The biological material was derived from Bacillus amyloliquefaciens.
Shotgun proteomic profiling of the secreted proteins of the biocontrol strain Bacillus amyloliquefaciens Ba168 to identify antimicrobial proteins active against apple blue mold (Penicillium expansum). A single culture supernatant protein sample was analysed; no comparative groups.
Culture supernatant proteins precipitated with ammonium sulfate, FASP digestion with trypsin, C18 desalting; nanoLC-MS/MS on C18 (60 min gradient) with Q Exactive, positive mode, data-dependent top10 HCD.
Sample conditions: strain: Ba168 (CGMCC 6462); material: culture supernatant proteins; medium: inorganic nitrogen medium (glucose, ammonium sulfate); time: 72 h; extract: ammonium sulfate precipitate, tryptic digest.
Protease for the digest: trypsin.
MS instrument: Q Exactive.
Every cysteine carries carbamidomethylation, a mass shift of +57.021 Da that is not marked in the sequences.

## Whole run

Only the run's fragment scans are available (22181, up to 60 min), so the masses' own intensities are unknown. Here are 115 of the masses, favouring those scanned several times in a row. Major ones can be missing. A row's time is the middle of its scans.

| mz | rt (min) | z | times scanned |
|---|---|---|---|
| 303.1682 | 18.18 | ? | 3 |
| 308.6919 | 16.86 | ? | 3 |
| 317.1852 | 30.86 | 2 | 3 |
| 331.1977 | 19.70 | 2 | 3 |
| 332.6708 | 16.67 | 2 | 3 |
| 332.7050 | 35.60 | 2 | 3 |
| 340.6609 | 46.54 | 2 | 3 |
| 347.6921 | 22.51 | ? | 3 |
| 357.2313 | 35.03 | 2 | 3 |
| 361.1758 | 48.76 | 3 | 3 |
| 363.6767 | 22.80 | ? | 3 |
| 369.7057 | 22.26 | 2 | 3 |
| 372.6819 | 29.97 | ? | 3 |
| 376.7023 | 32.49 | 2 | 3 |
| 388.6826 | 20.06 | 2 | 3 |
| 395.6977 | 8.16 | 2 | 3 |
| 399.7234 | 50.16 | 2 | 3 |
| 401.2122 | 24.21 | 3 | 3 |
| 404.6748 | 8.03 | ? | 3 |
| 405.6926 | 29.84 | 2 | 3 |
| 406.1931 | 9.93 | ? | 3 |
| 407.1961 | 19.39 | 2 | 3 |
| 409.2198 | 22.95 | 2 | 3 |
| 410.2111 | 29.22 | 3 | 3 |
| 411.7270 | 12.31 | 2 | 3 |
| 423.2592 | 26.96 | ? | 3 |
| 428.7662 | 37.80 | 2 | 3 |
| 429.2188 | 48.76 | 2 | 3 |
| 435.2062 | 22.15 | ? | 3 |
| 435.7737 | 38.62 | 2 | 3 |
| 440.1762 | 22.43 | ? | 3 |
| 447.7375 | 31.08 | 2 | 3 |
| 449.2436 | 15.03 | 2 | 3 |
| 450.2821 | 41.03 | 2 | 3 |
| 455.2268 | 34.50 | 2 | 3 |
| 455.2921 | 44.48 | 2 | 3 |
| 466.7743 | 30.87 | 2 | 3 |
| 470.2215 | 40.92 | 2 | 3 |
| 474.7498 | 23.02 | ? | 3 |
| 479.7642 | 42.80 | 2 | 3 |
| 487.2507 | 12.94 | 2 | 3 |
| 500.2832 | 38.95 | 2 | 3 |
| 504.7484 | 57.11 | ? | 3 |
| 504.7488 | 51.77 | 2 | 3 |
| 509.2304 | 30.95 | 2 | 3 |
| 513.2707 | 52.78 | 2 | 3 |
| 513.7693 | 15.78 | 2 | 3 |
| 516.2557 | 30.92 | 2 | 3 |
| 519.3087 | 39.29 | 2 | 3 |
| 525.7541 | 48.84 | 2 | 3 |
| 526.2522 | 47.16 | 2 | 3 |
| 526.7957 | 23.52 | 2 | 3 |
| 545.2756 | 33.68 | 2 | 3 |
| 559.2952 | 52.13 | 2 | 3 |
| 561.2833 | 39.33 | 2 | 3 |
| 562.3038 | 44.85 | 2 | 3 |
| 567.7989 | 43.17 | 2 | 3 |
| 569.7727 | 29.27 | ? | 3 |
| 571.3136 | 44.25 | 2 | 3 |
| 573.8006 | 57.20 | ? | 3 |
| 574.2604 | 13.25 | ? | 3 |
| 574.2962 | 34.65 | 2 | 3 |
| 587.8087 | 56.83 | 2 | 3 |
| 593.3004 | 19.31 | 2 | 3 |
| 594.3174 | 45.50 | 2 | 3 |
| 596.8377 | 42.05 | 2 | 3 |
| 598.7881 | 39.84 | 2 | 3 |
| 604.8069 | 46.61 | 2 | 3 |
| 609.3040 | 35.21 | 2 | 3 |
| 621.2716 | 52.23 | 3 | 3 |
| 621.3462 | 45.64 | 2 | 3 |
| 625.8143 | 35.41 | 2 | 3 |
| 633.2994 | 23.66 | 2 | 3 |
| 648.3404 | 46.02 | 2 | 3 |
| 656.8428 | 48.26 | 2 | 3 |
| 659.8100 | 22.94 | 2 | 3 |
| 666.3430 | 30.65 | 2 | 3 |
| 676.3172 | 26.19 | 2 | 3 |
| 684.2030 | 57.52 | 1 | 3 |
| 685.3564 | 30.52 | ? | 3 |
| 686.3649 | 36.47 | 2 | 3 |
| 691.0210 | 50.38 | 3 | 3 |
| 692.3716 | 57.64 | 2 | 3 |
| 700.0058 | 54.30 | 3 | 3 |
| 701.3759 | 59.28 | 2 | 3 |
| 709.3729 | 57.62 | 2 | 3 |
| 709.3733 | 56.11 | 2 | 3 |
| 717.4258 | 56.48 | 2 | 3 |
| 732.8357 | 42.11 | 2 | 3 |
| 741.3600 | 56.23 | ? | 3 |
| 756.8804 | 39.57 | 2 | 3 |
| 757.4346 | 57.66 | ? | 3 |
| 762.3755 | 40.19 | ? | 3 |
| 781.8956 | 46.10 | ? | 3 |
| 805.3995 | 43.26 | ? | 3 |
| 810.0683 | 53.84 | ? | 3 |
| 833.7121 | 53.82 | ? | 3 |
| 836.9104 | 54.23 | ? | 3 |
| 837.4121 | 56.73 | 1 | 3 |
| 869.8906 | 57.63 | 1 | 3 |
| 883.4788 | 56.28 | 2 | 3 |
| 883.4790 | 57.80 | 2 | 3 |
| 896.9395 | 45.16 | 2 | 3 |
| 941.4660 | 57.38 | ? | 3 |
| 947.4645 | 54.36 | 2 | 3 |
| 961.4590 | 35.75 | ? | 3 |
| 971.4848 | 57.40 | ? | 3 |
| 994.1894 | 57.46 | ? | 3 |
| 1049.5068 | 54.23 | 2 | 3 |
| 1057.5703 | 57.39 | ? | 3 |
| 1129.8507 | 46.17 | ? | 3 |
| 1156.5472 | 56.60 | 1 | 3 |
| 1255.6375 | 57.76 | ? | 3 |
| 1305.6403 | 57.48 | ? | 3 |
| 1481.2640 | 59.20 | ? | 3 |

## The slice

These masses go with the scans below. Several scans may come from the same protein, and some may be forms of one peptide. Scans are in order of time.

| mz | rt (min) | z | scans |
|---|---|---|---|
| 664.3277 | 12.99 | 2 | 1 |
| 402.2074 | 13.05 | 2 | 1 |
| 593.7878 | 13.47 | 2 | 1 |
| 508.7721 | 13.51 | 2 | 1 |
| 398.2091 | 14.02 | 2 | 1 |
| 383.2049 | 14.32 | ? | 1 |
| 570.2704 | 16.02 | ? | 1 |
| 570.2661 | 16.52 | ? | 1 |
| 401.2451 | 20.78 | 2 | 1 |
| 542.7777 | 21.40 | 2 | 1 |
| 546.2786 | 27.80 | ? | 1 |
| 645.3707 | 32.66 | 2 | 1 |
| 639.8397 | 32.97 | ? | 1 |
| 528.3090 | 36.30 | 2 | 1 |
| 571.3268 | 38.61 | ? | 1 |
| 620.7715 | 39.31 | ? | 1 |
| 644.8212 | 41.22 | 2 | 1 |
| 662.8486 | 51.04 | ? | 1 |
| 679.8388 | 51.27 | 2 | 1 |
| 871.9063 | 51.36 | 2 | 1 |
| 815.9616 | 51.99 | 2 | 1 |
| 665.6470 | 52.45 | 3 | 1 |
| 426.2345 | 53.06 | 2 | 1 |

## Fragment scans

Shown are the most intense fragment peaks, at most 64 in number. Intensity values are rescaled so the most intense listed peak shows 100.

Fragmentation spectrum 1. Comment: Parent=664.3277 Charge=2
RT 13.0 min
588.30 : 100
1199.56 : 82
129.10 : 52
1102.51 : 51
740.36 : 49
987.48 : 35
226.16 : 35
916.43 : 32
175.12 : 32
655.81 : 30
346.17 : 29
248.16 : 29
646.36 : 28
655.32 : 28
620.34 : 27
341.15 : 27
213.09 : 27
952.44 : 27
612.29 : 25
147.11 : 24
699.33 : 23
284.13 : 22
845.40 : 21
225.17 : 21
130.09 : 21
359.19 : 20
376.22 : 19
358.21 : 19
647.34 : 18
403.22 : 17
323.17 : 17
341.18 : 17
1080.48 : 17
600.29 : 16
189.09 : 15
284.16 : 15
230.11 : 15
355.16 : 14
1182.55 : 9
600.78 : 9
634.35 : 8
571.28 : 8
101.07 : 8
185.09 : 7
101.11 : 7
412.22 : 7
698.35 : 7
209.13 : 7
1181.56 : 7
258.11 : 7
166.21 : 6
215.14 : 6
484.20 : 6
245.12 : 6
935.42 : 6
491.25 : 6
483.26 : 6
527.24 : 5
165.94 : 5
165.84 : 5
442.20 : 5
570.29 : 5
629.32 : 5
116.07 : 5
Match: KPDAAEQPDQTK (prob. 0.99)
Assignments:
- immonium Q, 101.07
- a1, 101.11
- y1-H2O, 129.10
- y1-NH3, 130.09
- y1, 147.11
- internal PD-CO, 185.09
- b2-NH3, 209.13
- internal PD, 213.09
- b2, 226.16
- internal QT, 230.11
- y2, 248.16
- internal EQ, 258.11
- internal PDA, 284.13
- b3-H2O, 323.17
- internal QPD, 341.15
- b3, 341.18
- internal EQP, 355.16
- y3-H2O, 358.21
- y3-NH3, 359.19
- y3, 376.22
- b4, 412.22
- internal PDQT, 442.20
- b5, 483.26
- internal PDAAE, 484.20
- y4, 491.25
- y5-H2O, 570.29
- y5-NH3, 571.28
- y5, 588.30
- y11++, 600.29
- p-H2O++, 655.32
- p-NH3++, 655.81
- y6-H2O, 698.35
- y6-NH3, 699.33
- b7, 740.36
- y7, 845.40
- y8, 916.43
- b9-NH3, 935.42
- b9, 952.44
- y9, 987.48
- b10, 1080.48
- y10, 1102.51
- b11, 1181.56
- y11-NH3, 1182.55
- y11, 1199.56

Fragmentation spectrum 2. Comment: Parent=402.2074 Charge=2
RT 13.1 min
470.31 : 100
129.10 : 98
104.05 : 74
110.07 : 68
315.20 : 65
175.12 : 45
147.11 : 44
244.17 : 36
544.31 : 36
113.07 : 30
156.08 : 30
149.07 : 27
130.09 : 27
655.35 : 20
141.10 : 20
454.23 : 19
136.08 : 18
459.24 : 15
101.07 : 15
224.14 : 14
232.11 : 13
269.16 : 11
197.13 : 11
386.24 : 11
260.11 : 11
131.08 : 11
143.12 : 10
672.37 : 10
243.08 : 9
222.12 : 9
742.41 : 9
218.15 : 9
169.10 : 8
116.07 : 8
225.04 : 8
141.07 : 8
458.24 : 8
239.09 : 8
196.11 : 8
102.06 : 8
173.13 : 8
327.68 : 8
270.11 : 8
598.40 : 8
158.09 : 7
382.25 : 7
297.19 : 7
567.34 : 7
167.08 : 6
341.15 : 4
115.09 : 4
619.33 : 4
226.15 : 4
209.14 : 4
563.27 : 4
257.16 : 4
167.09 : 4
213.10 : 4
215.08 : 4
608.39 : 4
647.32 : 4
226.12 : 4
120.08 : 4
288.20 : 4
Match: MQGTAPAK (prob. 0.99)
Assignments:
- immonium Q, 101.07
- immonium M, 104.05
- y1-H2O, 129.10
- y1-NH3, 130.09
- y1, 147.11
- y2, 218.15
- a2, 232.11
- b2-NH3, 243.08
- b2, 260.11
- y3-H2O, 297.19
- y3, 315.20
- y7-H2O++, 327.68
- y4, 386.24
- y6, 544.31
- y7-NH3, 655.35
- y7, 672.37

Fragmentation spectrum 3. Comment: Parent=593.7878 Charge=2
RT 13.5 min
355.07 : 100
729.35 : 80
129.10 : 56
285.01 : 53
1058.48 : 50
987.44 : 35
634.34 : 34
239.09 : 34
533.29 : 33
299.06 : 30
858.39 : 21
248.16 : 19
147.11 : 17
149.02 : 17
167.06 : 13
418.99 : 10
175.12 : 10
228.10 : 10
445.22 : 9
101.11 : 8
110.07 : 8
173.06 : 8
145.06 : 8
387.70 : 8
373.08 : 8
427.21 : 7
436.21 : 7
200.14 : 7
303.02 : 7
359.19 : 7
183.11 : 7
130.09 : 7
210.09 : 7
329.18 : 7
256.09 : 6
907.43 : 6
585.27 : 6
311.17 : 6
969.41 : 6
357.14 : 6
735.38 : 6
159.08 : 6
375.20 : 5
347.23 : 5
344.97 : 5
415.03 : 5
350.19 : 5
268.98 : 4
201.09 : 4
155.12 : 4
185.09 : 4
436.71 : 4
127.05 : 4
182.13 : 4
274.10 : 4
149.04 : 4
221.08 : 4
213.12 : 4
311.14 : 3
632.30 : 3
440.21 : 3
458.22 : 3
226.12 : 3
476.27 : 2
Match: KAEEPQEAER (prob. 0.99)
Assignments:
- a1, 101.11
- y1, 175.12
- b2-H2O, 182.13
- b2-NH3, 183.11
- b2, 200.14
- b3-H2O, 311.17
- b3, 329.18
- y3, 375.20
- b4-H2O, 440.21
- b4, 458.22
- p-NH3++, 585.27
- y5, 632.30
- y6, 729.35
- y7, 858.39
- y8-H2O, 969.41
- y8, 987.44
- y9, 1058.48

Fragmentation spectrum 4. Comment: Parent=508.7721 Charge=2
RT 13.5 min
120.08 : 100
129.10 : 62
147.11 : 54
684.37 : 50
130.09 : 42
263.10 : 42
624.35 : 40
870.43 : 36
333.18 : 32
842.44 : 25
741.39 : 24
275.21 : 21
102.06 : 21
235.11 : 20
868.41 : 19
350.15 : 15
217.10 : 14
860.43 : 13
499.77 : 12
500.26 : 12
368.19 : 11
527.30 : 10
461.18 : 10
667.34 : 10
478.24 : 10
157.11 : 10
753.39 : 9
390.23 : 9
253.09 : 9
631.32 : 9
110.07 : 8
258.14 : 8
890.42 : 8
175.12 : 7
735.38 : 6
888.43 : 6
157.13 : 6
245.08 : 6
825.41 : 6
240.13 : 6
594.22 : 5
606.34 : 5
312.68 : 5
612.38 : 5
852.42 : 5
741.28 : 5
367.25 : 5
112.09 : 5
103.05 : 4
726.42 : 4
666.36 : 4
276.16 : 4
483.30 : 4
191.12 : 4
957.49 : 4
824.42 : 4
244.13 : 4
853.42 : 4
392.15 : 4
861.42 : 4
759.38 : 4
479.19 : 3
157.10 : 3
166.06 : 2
Match: RPITTDGEK (prob. 0.99)
Assignments:
- immonium E, 102.06
- immonium R-NH3, 112.09
- y1-H2O, 129.10
- y1-NH3, 130.09
- y1, 147.11
- y2-H2O, 258.14
- y2, 276.16
- y3, 333.18
- b3, 367.25
- p-H2O++, 499.77
- p-NH3++, 500.26
- b6-H2O, 666.36
- b6-NH3, 667.34
- b6, 684.37
- b7, 741.39
- a8, 842.44
- b8-H2O, 852.42
- y8, 860.43
- b8, 870.43

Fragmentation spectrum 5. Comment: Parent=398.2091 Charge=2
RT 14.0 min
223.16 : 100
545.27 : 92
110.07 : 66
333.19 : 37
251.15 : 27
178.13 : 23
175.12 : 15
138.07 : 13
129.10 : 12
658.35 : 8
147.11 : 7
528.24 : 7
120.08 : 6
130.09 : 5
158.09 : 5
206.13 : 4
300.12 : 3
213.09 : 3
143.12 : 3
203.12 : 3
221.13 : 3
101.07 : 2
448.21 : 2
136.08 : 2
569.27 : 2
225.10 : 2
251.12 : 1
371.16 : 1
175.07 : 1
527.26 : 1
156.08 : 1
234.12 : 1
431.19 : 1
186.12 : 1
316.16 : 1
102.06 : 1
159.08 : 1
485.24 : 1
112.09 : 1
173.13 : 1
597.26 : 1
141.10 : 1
Match: HIPDSAR (prob. 0.99)
Assignments:
- immonium H, 110.07
- immonium R-NH3, 112.09
- y1-NH3, 158.09
- internal SA, 159.08
- y1, 175.12
- internal PD, 213.09
- a2, 223.16
- b2, 251.15
- internal PDS, 300.12
- y3-NH3, 316.16
- y3, 333.19
- internal PDSA, 371.16
- y4-NH3, 431.19
- y4, 448.21
- y5-H2O, 527.26
- y5-NH3, 528.24
- y5, 545.27
- y6, 658.35

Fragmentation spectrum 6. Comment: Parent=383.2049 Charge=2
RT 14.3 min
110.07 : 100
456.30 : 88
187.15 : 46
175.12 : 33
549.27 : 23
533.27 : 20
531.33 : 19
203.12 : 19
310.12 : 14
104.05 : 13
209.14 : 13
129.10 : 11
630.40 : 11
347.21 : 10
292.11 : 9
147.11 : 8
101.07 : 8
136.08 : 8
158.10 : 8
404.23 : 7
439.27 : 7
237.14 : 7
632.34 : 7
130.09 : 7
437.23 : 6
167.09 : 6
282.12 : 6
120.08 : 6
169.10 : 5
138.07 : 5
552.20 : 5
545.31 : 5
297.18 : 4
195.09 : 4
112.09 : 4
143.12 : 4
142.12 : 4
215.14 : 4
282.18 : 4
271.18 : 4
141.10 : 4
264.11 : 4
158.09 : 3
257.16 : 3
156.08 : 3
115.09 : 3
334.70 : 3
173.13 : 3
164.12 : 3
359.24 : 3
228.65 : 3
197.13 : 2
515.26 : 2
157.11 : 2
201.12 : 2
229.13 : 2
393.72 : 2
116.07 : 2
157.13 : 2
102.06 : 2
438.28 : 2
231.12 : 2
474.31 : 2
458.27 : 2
Match: DGHPALR (prob. 0.95)
Assignments:
- immonium H, 110.07
- immonium R-NH3, 112.09
- internal PA-CO, 141.10
- y1-H2O, 157.11
- y1-NH3, 158.09
- internal GH-CO, 167.09
- internal PA, 169.10
- y1, 175.12
- internal GH, 195.09
- y4++, 228.65
- y2-NH3, 271.18
- a3, 282.12
- internal PAL, 282.18
- b3-H2O, 292.11
- y5++, 297.18
- b3, 310.12
- y3, 359.24
- y4-H2O, 438.28
- y4-NH3, 439.27
- y4, 456.30
Probable co-eluting peptide: MVEGTAR, 2+, precursor 382.19. Ions: b2 231.12, y3 347.21, y4 404.23, y5 533.27, y6 632.34

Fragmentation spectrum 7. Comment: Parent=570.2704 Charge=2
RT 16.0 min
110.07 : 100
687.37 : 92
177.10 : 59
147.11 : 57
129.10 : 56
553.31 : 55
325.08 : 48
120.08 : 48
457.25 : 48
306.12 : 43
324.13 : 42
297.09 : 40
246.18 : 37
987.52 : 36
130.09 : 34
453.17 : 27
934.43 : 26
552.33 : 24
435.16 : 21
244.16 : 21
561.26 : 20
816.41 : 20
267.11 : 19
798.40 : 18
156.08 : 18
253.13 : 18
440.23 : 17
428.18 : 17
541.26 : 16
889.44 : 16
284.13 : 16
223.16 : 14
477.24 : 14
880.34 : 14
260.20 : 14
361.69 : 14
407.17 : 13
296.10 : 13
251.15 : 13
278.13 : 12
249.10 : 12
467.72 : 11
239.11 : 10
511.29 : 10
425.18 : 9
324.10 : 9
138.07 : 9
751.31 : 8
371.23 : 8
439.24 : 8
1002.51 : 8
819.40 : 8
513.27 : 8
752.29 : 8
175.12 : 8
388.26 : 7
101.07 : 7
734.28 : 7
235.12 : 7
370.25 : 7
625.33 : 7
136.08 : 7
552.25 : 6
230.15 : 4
Match: EGHEPSDQLK (prob. 0.99)
Assignments:
- immonium Q, 101.07
- immonium H, 110.07
- y1-H2O, 129.10
- y1-NH3, 130.09
- y1, 147.11
- y2, 260.20
- b3-H2O, 306.12
- b3, 324.13
- y3-H2O, 370.25
- y3-NH3, 371.23
- y3, 388.26
- a4, 425.18
- internal PSDQ, 428.18
- b4-H2O, 435.16
- b4, 453.17
- y8++, 477.24
- internal PSDQL, 541.26
- p-H2O++, 561.26
- y6, 687.37
- b7-H2O, 734.28
- b7, 752.29
- y7-H2O, 798.40
- y7, 816.41
- b8, 880.34

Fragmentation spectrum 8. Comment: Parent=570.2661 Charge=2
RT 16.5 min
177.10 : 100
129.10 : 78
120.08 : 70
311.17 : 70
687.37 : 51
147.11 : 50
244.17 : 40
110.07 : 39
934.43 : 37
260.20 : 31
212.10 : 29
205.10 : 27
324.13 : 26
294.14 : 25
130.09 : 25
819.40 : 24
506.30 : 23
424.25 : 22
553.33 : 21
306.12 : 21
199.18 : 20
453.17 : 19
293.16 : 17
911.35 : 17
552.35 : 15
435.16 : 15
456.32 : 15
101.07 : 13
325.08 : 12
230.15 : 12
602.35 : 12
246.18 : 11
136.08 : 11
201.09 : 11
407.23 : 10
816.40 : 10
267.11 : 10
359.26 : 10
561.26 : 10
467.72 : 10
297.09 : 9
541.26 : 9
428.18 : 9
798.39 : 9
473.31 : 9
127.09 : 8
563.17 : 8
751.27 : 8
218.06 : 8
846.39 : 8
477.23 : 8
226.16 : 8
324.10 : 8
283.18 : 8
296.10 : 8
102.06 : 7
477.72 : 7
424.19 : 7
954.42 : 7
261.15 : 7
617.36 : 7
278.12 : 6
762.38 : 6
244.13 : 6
Same precursor as scan 7. Shared peaks include scan 7's b3, b4, y1, y2, y6, y7 and y8++.
Match: EGHEPSDQLK (prob. 0.90)
Assignments:
- immonium Q, 101.07
- a1, 102.06
- immonium H, 110.07
- y1-H2O, 129.10
- y1-NH3, 130.09
- y1, 147.11
- y2, 260.20
- b3-H2O, 306.12
- b3, 324.13
- internal PSDQ, 428.18
- b4-H2O, 435.16
- b4, 453.17
- y8++, 477.23
- p-H2O++, 561.26
- y6, 687.37
- y7-H2O, 798.39
- y7, 816.40

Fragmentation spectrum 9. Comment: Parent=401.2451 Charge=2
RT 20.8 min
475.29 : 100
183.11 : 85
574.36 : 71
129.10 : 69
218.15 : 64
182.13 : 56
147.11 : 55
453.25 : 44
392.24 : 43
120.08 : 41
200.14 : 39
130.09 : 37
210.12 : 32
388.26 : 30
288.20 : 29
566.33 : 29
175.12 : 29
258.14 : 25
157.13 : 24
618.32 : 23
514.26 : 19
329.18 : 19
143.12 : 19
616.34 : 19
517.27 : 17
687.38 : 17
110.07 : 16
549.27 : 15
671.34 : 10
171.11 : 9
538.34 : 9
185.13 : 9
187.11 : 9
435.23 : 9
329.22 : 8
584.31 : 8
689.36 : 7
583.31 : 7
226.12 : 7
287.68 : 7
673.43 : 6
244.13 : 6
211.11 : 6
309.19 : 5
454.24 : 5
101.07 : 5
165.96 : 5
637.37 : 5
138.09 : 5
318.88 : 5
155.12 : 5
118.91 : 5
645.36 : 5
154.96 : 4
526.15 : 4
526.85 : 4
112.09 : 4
Match: QVVSGIAK (prob. 0.99)
Assignments:
- a1, 101.07
- y1-H2O, 129.10
- y1-NH3, 130.09
- internal GI-CO, 143.12
- y1, 147.11
- internal IA-CO, 157.13
- internal GI, 171.11
- internal IA, 185.13
- internal VS, 187.11
- a2, 200.14
- b2-H2O, 210.12
- b2-NH3, 211.11
- y2, 218.15
- internal VSG-H2O, 226.12
- internal VSG, 244.13
- internal SGI, 258.14
- y6++, 287.68
- b3-H2O, 309.19
- internal SGIA, 329.18
- y4, 388.26
- p-H2O++, 392.24
- b5-H2O, 453.25
- y5, 475.29
- b6-H2O, 566.33
- y6, 574.36
- b7-H2O, 637.37
- y7, 673.43

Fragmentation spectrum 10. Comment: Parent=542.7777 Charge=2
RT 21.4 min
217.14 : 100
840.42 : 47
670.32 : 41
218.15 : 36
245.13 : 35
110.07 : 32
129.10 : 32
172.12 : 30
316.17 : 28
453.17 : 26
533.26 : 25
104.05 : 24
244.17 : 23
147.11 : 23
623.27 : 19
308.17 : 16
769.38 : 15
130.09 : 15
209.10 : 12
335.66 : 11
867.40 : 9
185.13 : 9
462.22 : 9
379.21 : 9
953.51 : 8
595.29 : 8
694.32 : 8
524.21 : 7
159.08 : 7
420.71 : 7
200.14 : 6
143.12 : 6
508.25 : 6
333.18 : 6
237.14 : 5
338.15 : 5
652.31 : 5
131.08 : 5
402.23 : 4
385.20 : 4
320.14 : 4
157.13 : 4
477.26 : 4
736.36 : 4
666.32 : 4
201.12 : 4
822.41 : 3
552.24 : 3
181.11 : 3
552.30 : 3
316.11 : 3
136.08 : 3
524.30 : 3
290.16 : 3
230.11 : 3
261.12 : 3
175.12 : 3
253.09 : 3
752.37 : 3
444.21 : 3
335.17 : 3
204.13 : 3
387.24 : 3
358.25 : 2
Match: MIAVHAEDAK (prob. 0.99)
Assignments:
- immonium M, 104.05
- immonium H, 110.07
- y1-H2O, 129.10
- y1-NH3, 130.09
- y1, 147.11
- internal IA-CO, 157.13
- internal HA-CO, 181.11
- internal IA, 185.13
- y2-H2O, 200.14
- y2-NH3, 201.12
- internal HA, 209.10
- a2, 217.14
- y2, 218.15
- internal VH, 237.14
- b2, 245.13
- internal AVH, 308.17
- internal AED, 316.11
- b3, 316.17
- internal HAE-H2O, 320.14
- y3, 333.18
- y6++, 335.66
- internal HAE, 338.15
- internal AVHA, 379.21
- y7++, 385.20
- y8++, 420.71
- y4-H2O, 444.21
- internal HAED, 453.17
- y4, 462.22
- y9++, 477.26
- a5, 524.30
- y5, 533.26
- b5, 552.30
- y6-H2O, 652.31
- y6, 670.32
- b7, 752.37
- y7, 769.38
- y8-H2O, 822.41
- y8, 840.42
- b8, 867.40
- y9, 953.51

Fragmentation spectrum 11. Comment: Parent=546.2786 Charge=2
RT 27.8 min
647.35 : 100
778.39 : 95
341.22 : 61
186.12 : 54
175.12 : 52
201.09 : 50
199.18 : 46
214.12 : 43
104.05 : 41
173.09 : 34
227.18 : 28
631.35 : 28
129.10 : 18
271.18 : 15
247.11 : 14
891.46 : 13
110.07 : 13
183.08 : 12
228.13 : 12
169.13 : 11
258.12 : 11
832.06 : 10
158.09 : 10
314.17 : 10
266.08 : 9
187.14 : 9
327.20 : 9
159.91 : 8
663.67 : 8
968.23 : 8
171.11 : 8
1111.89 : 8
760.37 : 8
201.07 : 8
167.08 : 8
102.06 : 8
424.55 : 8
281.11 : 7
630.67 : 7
Match: EAIMTGQSVR (prob. 0.90)
Assignments:
- a1, 102.06
- immonium M, 104.05
- y1-NH3, 158.09
- a2, 173.09
- y1, 175.12
- b2-H2O, 183.08
- b2, 201.09
- b3, 314.17
- y6, 647.35
- y7-H2O, 760.37
- y7, 778.39

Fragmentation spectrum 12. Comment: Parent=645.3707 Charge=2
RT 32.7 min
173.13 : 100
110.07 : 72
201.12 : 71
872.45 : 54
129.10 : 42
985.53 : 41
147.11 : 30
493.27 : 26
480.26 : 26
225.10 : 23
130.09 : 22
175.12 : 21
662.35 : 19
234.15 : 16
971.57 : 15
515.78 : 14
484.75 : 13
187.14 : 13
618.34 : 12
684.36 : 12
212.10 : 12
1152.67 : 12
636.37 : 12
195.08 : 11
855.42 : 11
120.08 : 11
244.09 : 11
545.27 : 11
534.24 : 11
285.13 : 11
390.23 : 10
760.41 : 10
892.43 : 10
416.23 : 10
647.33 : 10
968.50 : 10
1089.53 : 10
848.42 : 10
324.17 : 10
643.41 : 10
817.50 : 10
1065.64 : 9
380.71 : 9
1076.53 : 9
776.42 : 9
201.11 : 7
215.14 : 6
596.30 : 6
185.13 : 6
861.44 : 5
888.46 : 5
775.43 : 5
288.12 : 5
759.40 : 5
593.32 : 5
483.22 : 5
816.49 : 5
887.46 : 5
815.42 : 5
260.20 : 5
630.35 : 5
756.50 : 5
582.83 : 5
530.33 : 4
Match: HSTAHLLAQAIK (prob. 0.99)
Assignments:
- immonium H, 110.07
- y1-H2O, 129.10
- y1-NH3, 130.09
- y1, 147.11
- b2, 225.10
- y2, 260.20
- b6++, 324.17
- b7++, 380.71
- b8++, 416.23
- b9++, 480.26
- b10++, 515.78
- y5, 530.33
- b5, 534.24
- p-H2O++, 636.37
- y6, 643.41
- b6, 647.33
- y7, 756.50
- b7, 760.41
- y10, 1065.64
- y11, 1152.67

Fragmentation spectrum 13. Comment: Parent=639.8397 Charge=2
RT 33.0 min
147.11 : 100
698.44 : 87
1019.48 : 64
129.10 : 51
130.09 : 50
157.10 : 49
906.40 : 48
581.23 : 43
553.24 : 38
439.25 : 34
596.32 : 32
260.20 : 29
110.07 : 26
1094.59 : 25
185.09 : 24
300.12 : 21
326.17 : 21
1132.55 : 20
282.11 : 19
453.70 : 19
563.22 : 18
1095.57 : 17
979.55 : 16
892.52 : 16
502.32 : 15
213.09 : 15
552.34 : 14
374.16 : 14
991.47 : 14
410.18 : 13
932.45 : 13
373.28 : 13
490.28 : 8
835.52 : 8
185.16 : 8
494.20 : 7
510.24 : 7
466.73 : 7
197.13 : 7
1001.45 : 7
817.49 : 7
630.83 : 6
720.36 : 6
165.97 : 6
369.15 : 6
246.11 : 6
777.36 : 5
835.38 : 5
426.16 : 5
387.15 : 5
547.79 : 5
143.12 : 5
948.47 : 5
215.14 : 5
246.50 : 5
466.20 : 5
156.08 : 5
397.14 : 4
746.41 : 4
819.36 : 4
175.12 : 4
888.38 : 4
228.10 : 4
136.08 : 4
Match: SPDSGHPVELIK (prob. 0.99)
Assignments:
- immonium H, 110.07
- y1-H2O, 129.10
- y1-NH3, 130.09
- y1, 147.11
- a2, 157.10
- b2, 185.09
- internal PV, 197.13
- internal PD, 213.09
- y2, 260.20
- b3-H2O, 282.11
- b3, 300.12
- internal PVE, 326.17
- b4-H2O, 369.15
- y3, 373.28
- b4, 387.15
- internal DSGH, 397.14
- b5-H2O, 426.16
- internal PVEL, 439.25
- b9++, 453.70
- y9++, 490.28
- internal PDSGH, 494.20
- y4, 502.32
- b10++, 510.24
- y10++, 547.79
- internal PVELI, 552.34
- a6, 553.24
- b6-H2O, 563.22
- b6, 581.23
- y11++, 596.32
- p-H2O++, 630.83
- y6, 698.44
- b8, 777.36
- y7-H2O, 817.49
- y7, 835.52
- b9-H2O, 888.38
- y8, 892.52
- b9, 906.40
- y9, 979.55
- b10-H2O, 1001.45
- b10, 1019.48
- y10, 1094.59
- b11, 1132.55

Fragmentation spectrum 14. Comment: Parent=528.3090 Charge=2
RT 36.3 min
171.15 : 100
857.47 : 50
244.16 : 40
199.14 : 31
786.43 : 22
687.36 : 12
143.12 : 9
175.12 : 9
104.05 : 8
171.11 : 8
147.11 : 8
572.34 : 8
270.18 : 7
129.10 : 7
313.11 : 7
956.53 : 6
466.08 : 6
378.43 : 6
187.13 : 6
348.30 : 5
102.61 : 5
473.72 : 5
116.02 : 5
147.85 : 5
Match: VVAVDQSLPK (prob. 0.99)
Assignments:
- y1-H2O, 129.10
- internal VA-CO, 143.12
- y1, 147.11
- internal VA, 171.11
- a2, 171.15
- b2, 199.14
- y2, 244.16
- b3, 270.18
- y5, 572.34
- y6, 687.36
- y7, 786.43
- y8, 857.47
- y9, 956.53

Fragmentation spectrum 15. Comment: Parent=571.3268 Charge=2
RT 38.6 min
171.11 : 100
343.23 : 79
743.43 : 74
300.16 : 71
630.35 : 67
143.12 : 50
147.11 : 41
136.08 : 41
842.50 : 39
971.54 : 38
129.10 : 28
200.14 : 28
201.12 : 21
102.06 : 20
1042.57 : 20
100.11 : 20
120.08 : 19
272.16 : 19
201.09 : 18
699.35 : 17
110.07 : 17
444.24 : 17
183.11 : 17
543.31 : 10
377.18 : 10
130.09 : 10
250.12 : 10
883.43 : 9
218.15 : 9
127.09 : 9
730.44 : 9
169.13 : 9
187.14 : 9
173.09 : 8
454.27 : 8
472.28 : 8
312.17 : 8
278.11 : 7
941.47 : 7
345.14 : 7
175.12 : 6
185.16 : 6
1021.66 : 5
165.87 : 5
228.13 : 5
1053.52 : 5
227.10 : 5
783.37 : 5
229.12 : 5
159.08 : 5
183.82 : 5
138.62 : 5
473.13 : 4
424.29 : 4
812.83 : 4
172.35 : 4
Match: VAEVLSAEPVK (prob. 0.99)
Assignments:
- immonium E, 102.06
- y1-H2O, 129.10
- y1-NH3, 130.09
- a2, 143.12
- y1, 147.11
- internal SA, 159.08
- b2, 171.11
- internal AE-CO, 173.09
- internal LS-H2O, 183.11
- internal AE, 201.09
- internal LS, 201.12
- internal EP, 227.10
- internal EV, 229.12
- y5++, 272.16
- b3, 300.16
- y3, 343.23
- y4-H2O, 454.27
- y4, 472.28
- y5, 543.31
- y6, 630.35
- y7, 743.43
- y8, 842.50
- y9, 971.54

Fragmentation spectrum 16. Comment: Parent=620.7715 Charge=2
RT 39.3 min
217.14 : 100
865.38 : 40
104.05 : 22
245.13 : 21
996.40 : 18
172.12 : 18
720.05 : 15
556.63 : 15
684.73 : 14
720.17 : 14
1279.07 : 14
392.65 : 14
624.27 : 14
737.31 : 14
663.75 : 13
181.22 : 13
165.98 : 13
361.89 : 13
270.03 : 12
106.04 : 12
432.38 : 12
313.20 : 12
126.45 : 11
Match: MLMGAGDEMASK (prob. 0.90)
Assignments:
- immonium M, 104.05
- a2, 217.14
- b2, 245.13
- y7, 737.31
- y9, 865.38
- y10, 996.40

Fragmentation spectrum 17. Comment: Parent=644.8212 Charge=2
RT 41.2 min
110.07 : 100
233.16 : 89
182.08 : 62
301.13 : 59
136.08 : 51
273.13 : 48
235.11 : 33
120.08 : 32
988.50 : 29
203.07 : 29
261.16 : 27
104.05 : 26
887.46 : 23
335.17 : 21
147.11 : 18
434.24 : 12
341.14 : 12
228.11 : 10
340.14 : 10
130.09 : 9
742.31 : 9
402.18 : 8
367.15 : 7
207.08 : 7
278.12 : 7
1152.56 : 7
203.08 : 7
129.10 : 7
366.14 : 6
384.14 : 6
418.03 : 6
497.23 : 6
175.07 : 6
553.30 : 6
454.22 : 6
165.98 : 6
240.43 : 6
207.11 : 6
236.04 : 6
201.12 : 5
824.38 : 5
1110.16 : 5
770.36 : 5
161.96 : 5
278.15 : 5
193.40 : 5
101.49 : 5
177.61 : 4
Match: HYTPDQLVGMK (prob. 0.99)
Assignments:
- immonium M, 104.05
- immonium H, 110.07
- y1-H2O, 129.10
- y1-NH3, 130.09
- immonium Y, 136.08
- y1, 147.11
- a2, 273.13
- y2, 278.15
- b2, 301.13
- y3, 335.17
- internal PDQ, 341.14
- b3, 402.18
- y4, 434.24
- internal PDQL, 454.22
- internal PDQLV, 553.30
- b6, 742.31
- y8, 887.46
- y9, 988.50

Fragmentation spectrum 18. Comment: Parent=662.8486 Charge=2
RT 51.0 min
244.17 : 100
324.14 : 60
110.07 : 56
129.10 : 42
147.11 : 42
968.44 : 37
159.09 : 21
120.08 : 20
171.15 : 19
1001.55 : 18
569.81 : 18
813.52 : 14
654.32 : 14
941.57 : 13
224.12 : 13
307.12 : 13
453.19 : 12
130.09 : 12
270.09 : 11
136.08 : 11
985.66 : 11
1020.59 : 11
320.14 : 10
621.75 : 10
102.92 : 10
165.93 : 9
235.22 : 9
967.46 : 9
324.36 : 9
Match: WHELSTDVLPK (prob. 0.99)
Assignments:
- immonium H, 110.07
- y1-H2O, 129.10
- y1-NH3, 130.09
- y1, 147.11
- immonium W, 159.09
- y2, 244.17
- b2, 324.14
- b3, 453.19
- y10++, 569.81
- b8, 968.44
- y9, 1001.55

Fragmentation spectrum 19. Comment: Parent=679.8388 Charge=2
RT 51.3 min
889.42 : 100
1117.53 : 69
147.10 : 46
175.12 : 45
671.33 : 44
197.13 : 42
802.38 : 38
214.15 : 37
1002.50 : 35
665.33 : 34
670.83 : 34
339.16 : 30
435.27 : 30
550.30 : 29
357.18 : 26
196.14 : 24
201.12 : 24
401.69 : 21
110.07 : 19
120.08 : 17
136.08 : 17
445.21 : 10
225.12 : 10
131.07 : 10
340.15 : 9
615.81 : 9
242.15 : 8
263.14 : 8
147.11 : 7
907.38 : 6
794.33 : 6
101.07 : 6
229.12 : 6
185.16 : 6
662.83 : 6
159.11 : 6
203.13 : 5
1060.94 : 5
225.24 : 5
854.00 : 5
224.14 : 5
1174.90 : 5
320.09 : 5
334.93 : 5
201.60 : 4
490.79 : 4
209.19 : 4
Match: QLDISHDDFIR (prob. 0.99)
Assignments:
- a1, 101.07
- immonium H, 110.07
- immonium F, 120.08
- y1, 175.12
- internal IS, 201.12
- a2, 214.15
- b2-H2O, 224.14
- b2-NH3, 225.12
- internal LD, 229.12
- b2, 242.15
- b3-H2O, 339.16
- b3-NH3, 340.15
- b3, 357.18
- y6++, 401.69
- y3, 435.27
- y7++, 445.21
- y4, 550.30
- y10++, 615.81
- y5, 665.33
- p-H2O++, 670.83
- p-NH3++, 671.33
- y6, 802.38
- y7, 889.42
- b8-NH3, 907.38
- y8, 1002.50
- y9, 1117.53

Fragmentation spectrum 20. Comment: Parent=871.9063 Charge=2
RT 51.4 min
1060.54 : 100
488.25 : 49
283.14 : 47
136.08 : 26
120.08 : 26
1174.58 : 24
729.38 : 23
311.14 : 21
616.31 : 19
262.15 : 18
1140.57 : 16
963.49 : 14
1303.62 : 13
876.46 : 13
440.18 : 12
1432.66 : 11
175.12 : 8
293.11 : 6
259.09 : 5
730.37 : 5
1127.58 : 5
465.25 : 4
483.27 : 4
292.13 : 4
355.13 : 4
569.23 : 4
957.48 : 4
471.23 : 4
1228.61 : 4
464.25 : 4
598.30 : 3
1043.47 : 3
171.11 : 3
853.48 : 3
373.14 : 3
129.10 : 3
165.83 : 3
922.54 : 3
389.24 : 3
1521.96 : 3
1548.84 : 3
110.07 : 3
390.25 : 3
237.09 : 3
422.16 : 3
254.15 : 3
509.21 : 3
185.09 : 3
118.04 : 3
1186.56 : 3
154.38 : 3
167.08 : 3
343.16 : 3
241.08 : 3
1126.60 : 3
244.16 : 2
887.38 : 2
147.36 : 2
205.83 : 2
Match: FYEENPSFIQPESR (prob. 0.99)
Assignments:
- immonium F, 120.08
- immonium Y, 136.08
- internal PS-H2O, 167.08
- y1, 175.12
- internal PS, 185.09
- internal EE, 259.09
- y2, 262.15
- a2, 283.14
- internal YE, 293.11
- b2, 311.14
- internal EEN-H2O, 355.13
- internal EEN, 373.14
- internal YEE, 422.16
- b3, 440.18
- y4-NH3, 471.23
- y4, 488.25
- b4, 569.23
- y5-H2O, 598.30
- y5, 616.31
- y6, 729.38
- y7, 876.46
- y8, 963.49
- y9, 1060.54
- y10, 1174.58
- y11, 1303.62
- y12, 1432.66

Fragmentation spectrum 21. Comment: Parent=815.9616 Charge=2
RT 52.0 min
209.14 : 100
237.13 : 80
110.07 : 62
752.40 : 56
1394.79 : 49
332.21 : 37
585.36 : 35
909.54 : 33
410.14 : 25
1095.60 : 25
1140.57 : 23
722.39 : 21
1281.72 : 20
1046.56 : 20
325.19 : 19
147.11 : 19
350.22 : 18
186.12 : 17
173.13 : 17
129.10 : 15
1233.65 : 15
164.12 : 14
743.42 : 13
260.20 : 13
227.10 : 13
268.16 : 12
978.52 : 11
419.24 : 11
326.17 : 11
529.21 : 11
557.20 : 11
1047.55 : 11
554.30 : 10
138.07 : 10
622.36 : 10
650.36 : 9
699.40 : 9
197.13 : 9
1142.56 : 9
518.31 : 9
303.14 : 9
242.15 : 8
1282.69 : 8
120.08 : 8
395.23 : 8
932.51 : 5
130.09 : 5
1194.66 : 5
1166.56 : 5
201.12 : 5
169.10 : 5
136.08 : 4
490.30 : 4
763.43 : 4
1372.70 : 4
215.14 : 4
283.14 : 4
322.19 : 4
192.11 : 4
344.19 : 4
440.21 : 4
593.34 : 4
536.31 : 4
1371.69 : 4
Match: HVLSVGEPLNPEVIK (prob. 0.99)
Assignments:
- immonium H, 110.07
- y1-H2O, 129.10
- y1-NH3, 130.09
- y1, 147.11
- internal LS-CO, 173.13
- internal LS, 201.12
- a2, 209.14
- internal EP, 227.10
- b2, 237.13
- y2, 260.20
- internal PLN, 325.19
- internal PEV, 326.17
- b3-H2O, 332.21
- b3, 350.22
- b4-H2O, 419.24
- internal NPEV, 440.21
- b5-H2O, 518.31
- b5, 536.31
- y5, 585.36
- b6, 593.34
- y6, 699.40
- b7, 722.39
- y8, 909.54
- b10, 1046.56
- y10, 1095.60
- y11, 1194.66
- y12, 1281.72
- y13, 1394.79

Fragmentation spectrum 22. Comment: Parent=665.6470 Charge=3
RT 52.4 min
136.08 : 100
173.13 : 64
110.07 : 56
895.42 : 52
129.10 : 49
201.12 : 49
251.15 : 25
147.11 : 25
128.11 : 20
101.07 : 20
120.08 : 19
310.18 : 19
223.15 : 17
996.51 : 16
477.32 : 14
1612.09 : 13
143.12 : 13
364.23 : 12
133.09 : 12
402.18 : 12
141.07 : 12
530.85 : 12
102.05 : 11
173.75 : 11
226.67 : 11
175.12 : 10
Match: no confident match

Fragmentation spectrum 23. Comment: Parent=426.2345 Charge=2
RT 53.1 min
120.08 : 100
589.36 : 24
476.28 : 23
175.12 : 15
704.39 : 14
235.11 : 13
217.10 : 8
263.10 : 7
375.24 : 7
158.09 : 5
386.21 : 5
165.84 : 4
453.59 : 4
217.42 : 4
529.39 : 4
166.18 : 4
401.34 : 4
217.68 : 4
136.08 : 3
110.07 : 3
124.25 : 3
Match: FDLTSLR (prob. 0.99)
Assignments:
- immonium F, 120.08
- y1-NH3, 158.09
- y1, 175.12
- a2, 235.11
- b2, 263.10
- y3, 375.24
- y4, 476.28
- y5, 589.36
- y6, 704.39

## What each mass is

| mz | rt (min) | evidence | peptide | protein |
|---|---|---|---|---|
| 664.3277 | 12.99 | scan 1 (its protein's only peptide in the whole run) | KPDAAEQPDQTK | 5'-nucleotidase C-terminal domain-containing protein (A0AAP3YEZ7) (rests on one peptide) |
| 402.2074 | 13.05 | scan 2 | MQGTAPAK | metS |
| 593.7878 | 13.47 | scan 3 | KAEEPQEAER | metS |
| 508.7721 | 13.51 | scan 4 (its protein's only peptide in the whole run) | RPITTDGEK | Arsenate reductase family protein (A0A9Q3LKY6) (rests on one peptide) |
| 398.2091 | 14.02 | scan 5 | HIPDSAR | Cof-type HAD-IIB family hydrolase (A0AAP3YDX5) |
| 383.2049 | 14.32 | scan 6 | DGHPALR | def |
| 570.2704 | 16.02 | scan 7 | EGHEPSDQLK | acetate--CoA ligase (A0AAP7TA96) |
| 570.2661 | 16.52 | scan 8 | EGHEPSDQLK | acetate--CoA ligase (A0AAP7TA96) |
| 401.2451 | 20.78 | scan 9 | QVVSGIAK | metS |
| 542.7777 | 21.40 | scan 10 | MIAVHAEDAK | def |
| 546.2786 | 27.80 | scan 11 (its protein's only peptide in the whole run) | EAIMTGQSVR | aspA (rests on one peptide) |
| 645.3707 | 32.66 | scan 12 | HSTAHLLAQAIK | thrS |
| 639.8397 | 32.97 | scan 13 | SPDSGHPVELIK | metS |
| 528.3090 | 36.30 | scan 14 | VVAVDQSLPK | metS |
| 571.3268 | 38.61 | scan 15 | VAEVLSAEPVK | metS |
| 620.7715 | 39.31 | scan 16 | MLMGAGDEMASK | acetate--CoA ligase (A0AAP7TA96) |
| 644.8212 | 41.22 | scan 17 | HYTPDQLVGMK | metS |
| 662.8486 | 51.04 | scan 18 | WHELSTDVLPK | Cof-type HAD-IIB family hydrolase (A0AAP3YDX5) |
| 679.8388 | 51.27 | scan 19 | QLDISHDDFIR | metS |
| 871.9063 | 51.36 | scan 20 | FYEENPSFIQPESR | metS |
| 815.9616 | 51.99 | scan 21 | HVLSVGEPLNPEVIK | acetate--CoA ligase (A0AAP7TA96) |
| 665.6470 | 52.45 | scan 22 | unassigned | - |
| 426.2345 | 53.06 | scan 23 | FDLTSLR | acetate--CoA ligase (A0AAP7TA96) |

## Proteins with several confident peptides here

- Scans 2, 3, 9, 13, 14, 15, 17, 19 and 20: 9 peptides of Methionine--tRNA ligase (metS, K9USA2). These scans cover residues 87-97, 158-169, 187-200, 536-543, 546-555, 571-581, 599-617 and 649-658 of its 663 residues.
- Scans 5 and 18: 2 peptides of Cof-type HAD-IIB family hydrolase (PV946_09170, A0AAP3YDX5). These scans cover residues 20-26 and 169-179 of its 257 residues.
- Scans 6 and 10: 2 peptides of Peptide deformylase (def, A0A9Q3LFY0). These scans cover residues 10-16 and 72-81 of its 184 residues.
- Scans 7, 8, 16, 21 and 23: 4 peptides of acetate--CoA ligase (BKP66_10970, A0AAP7TA96). These scans cover residues 309-342 and 507-516 of its 572 residues.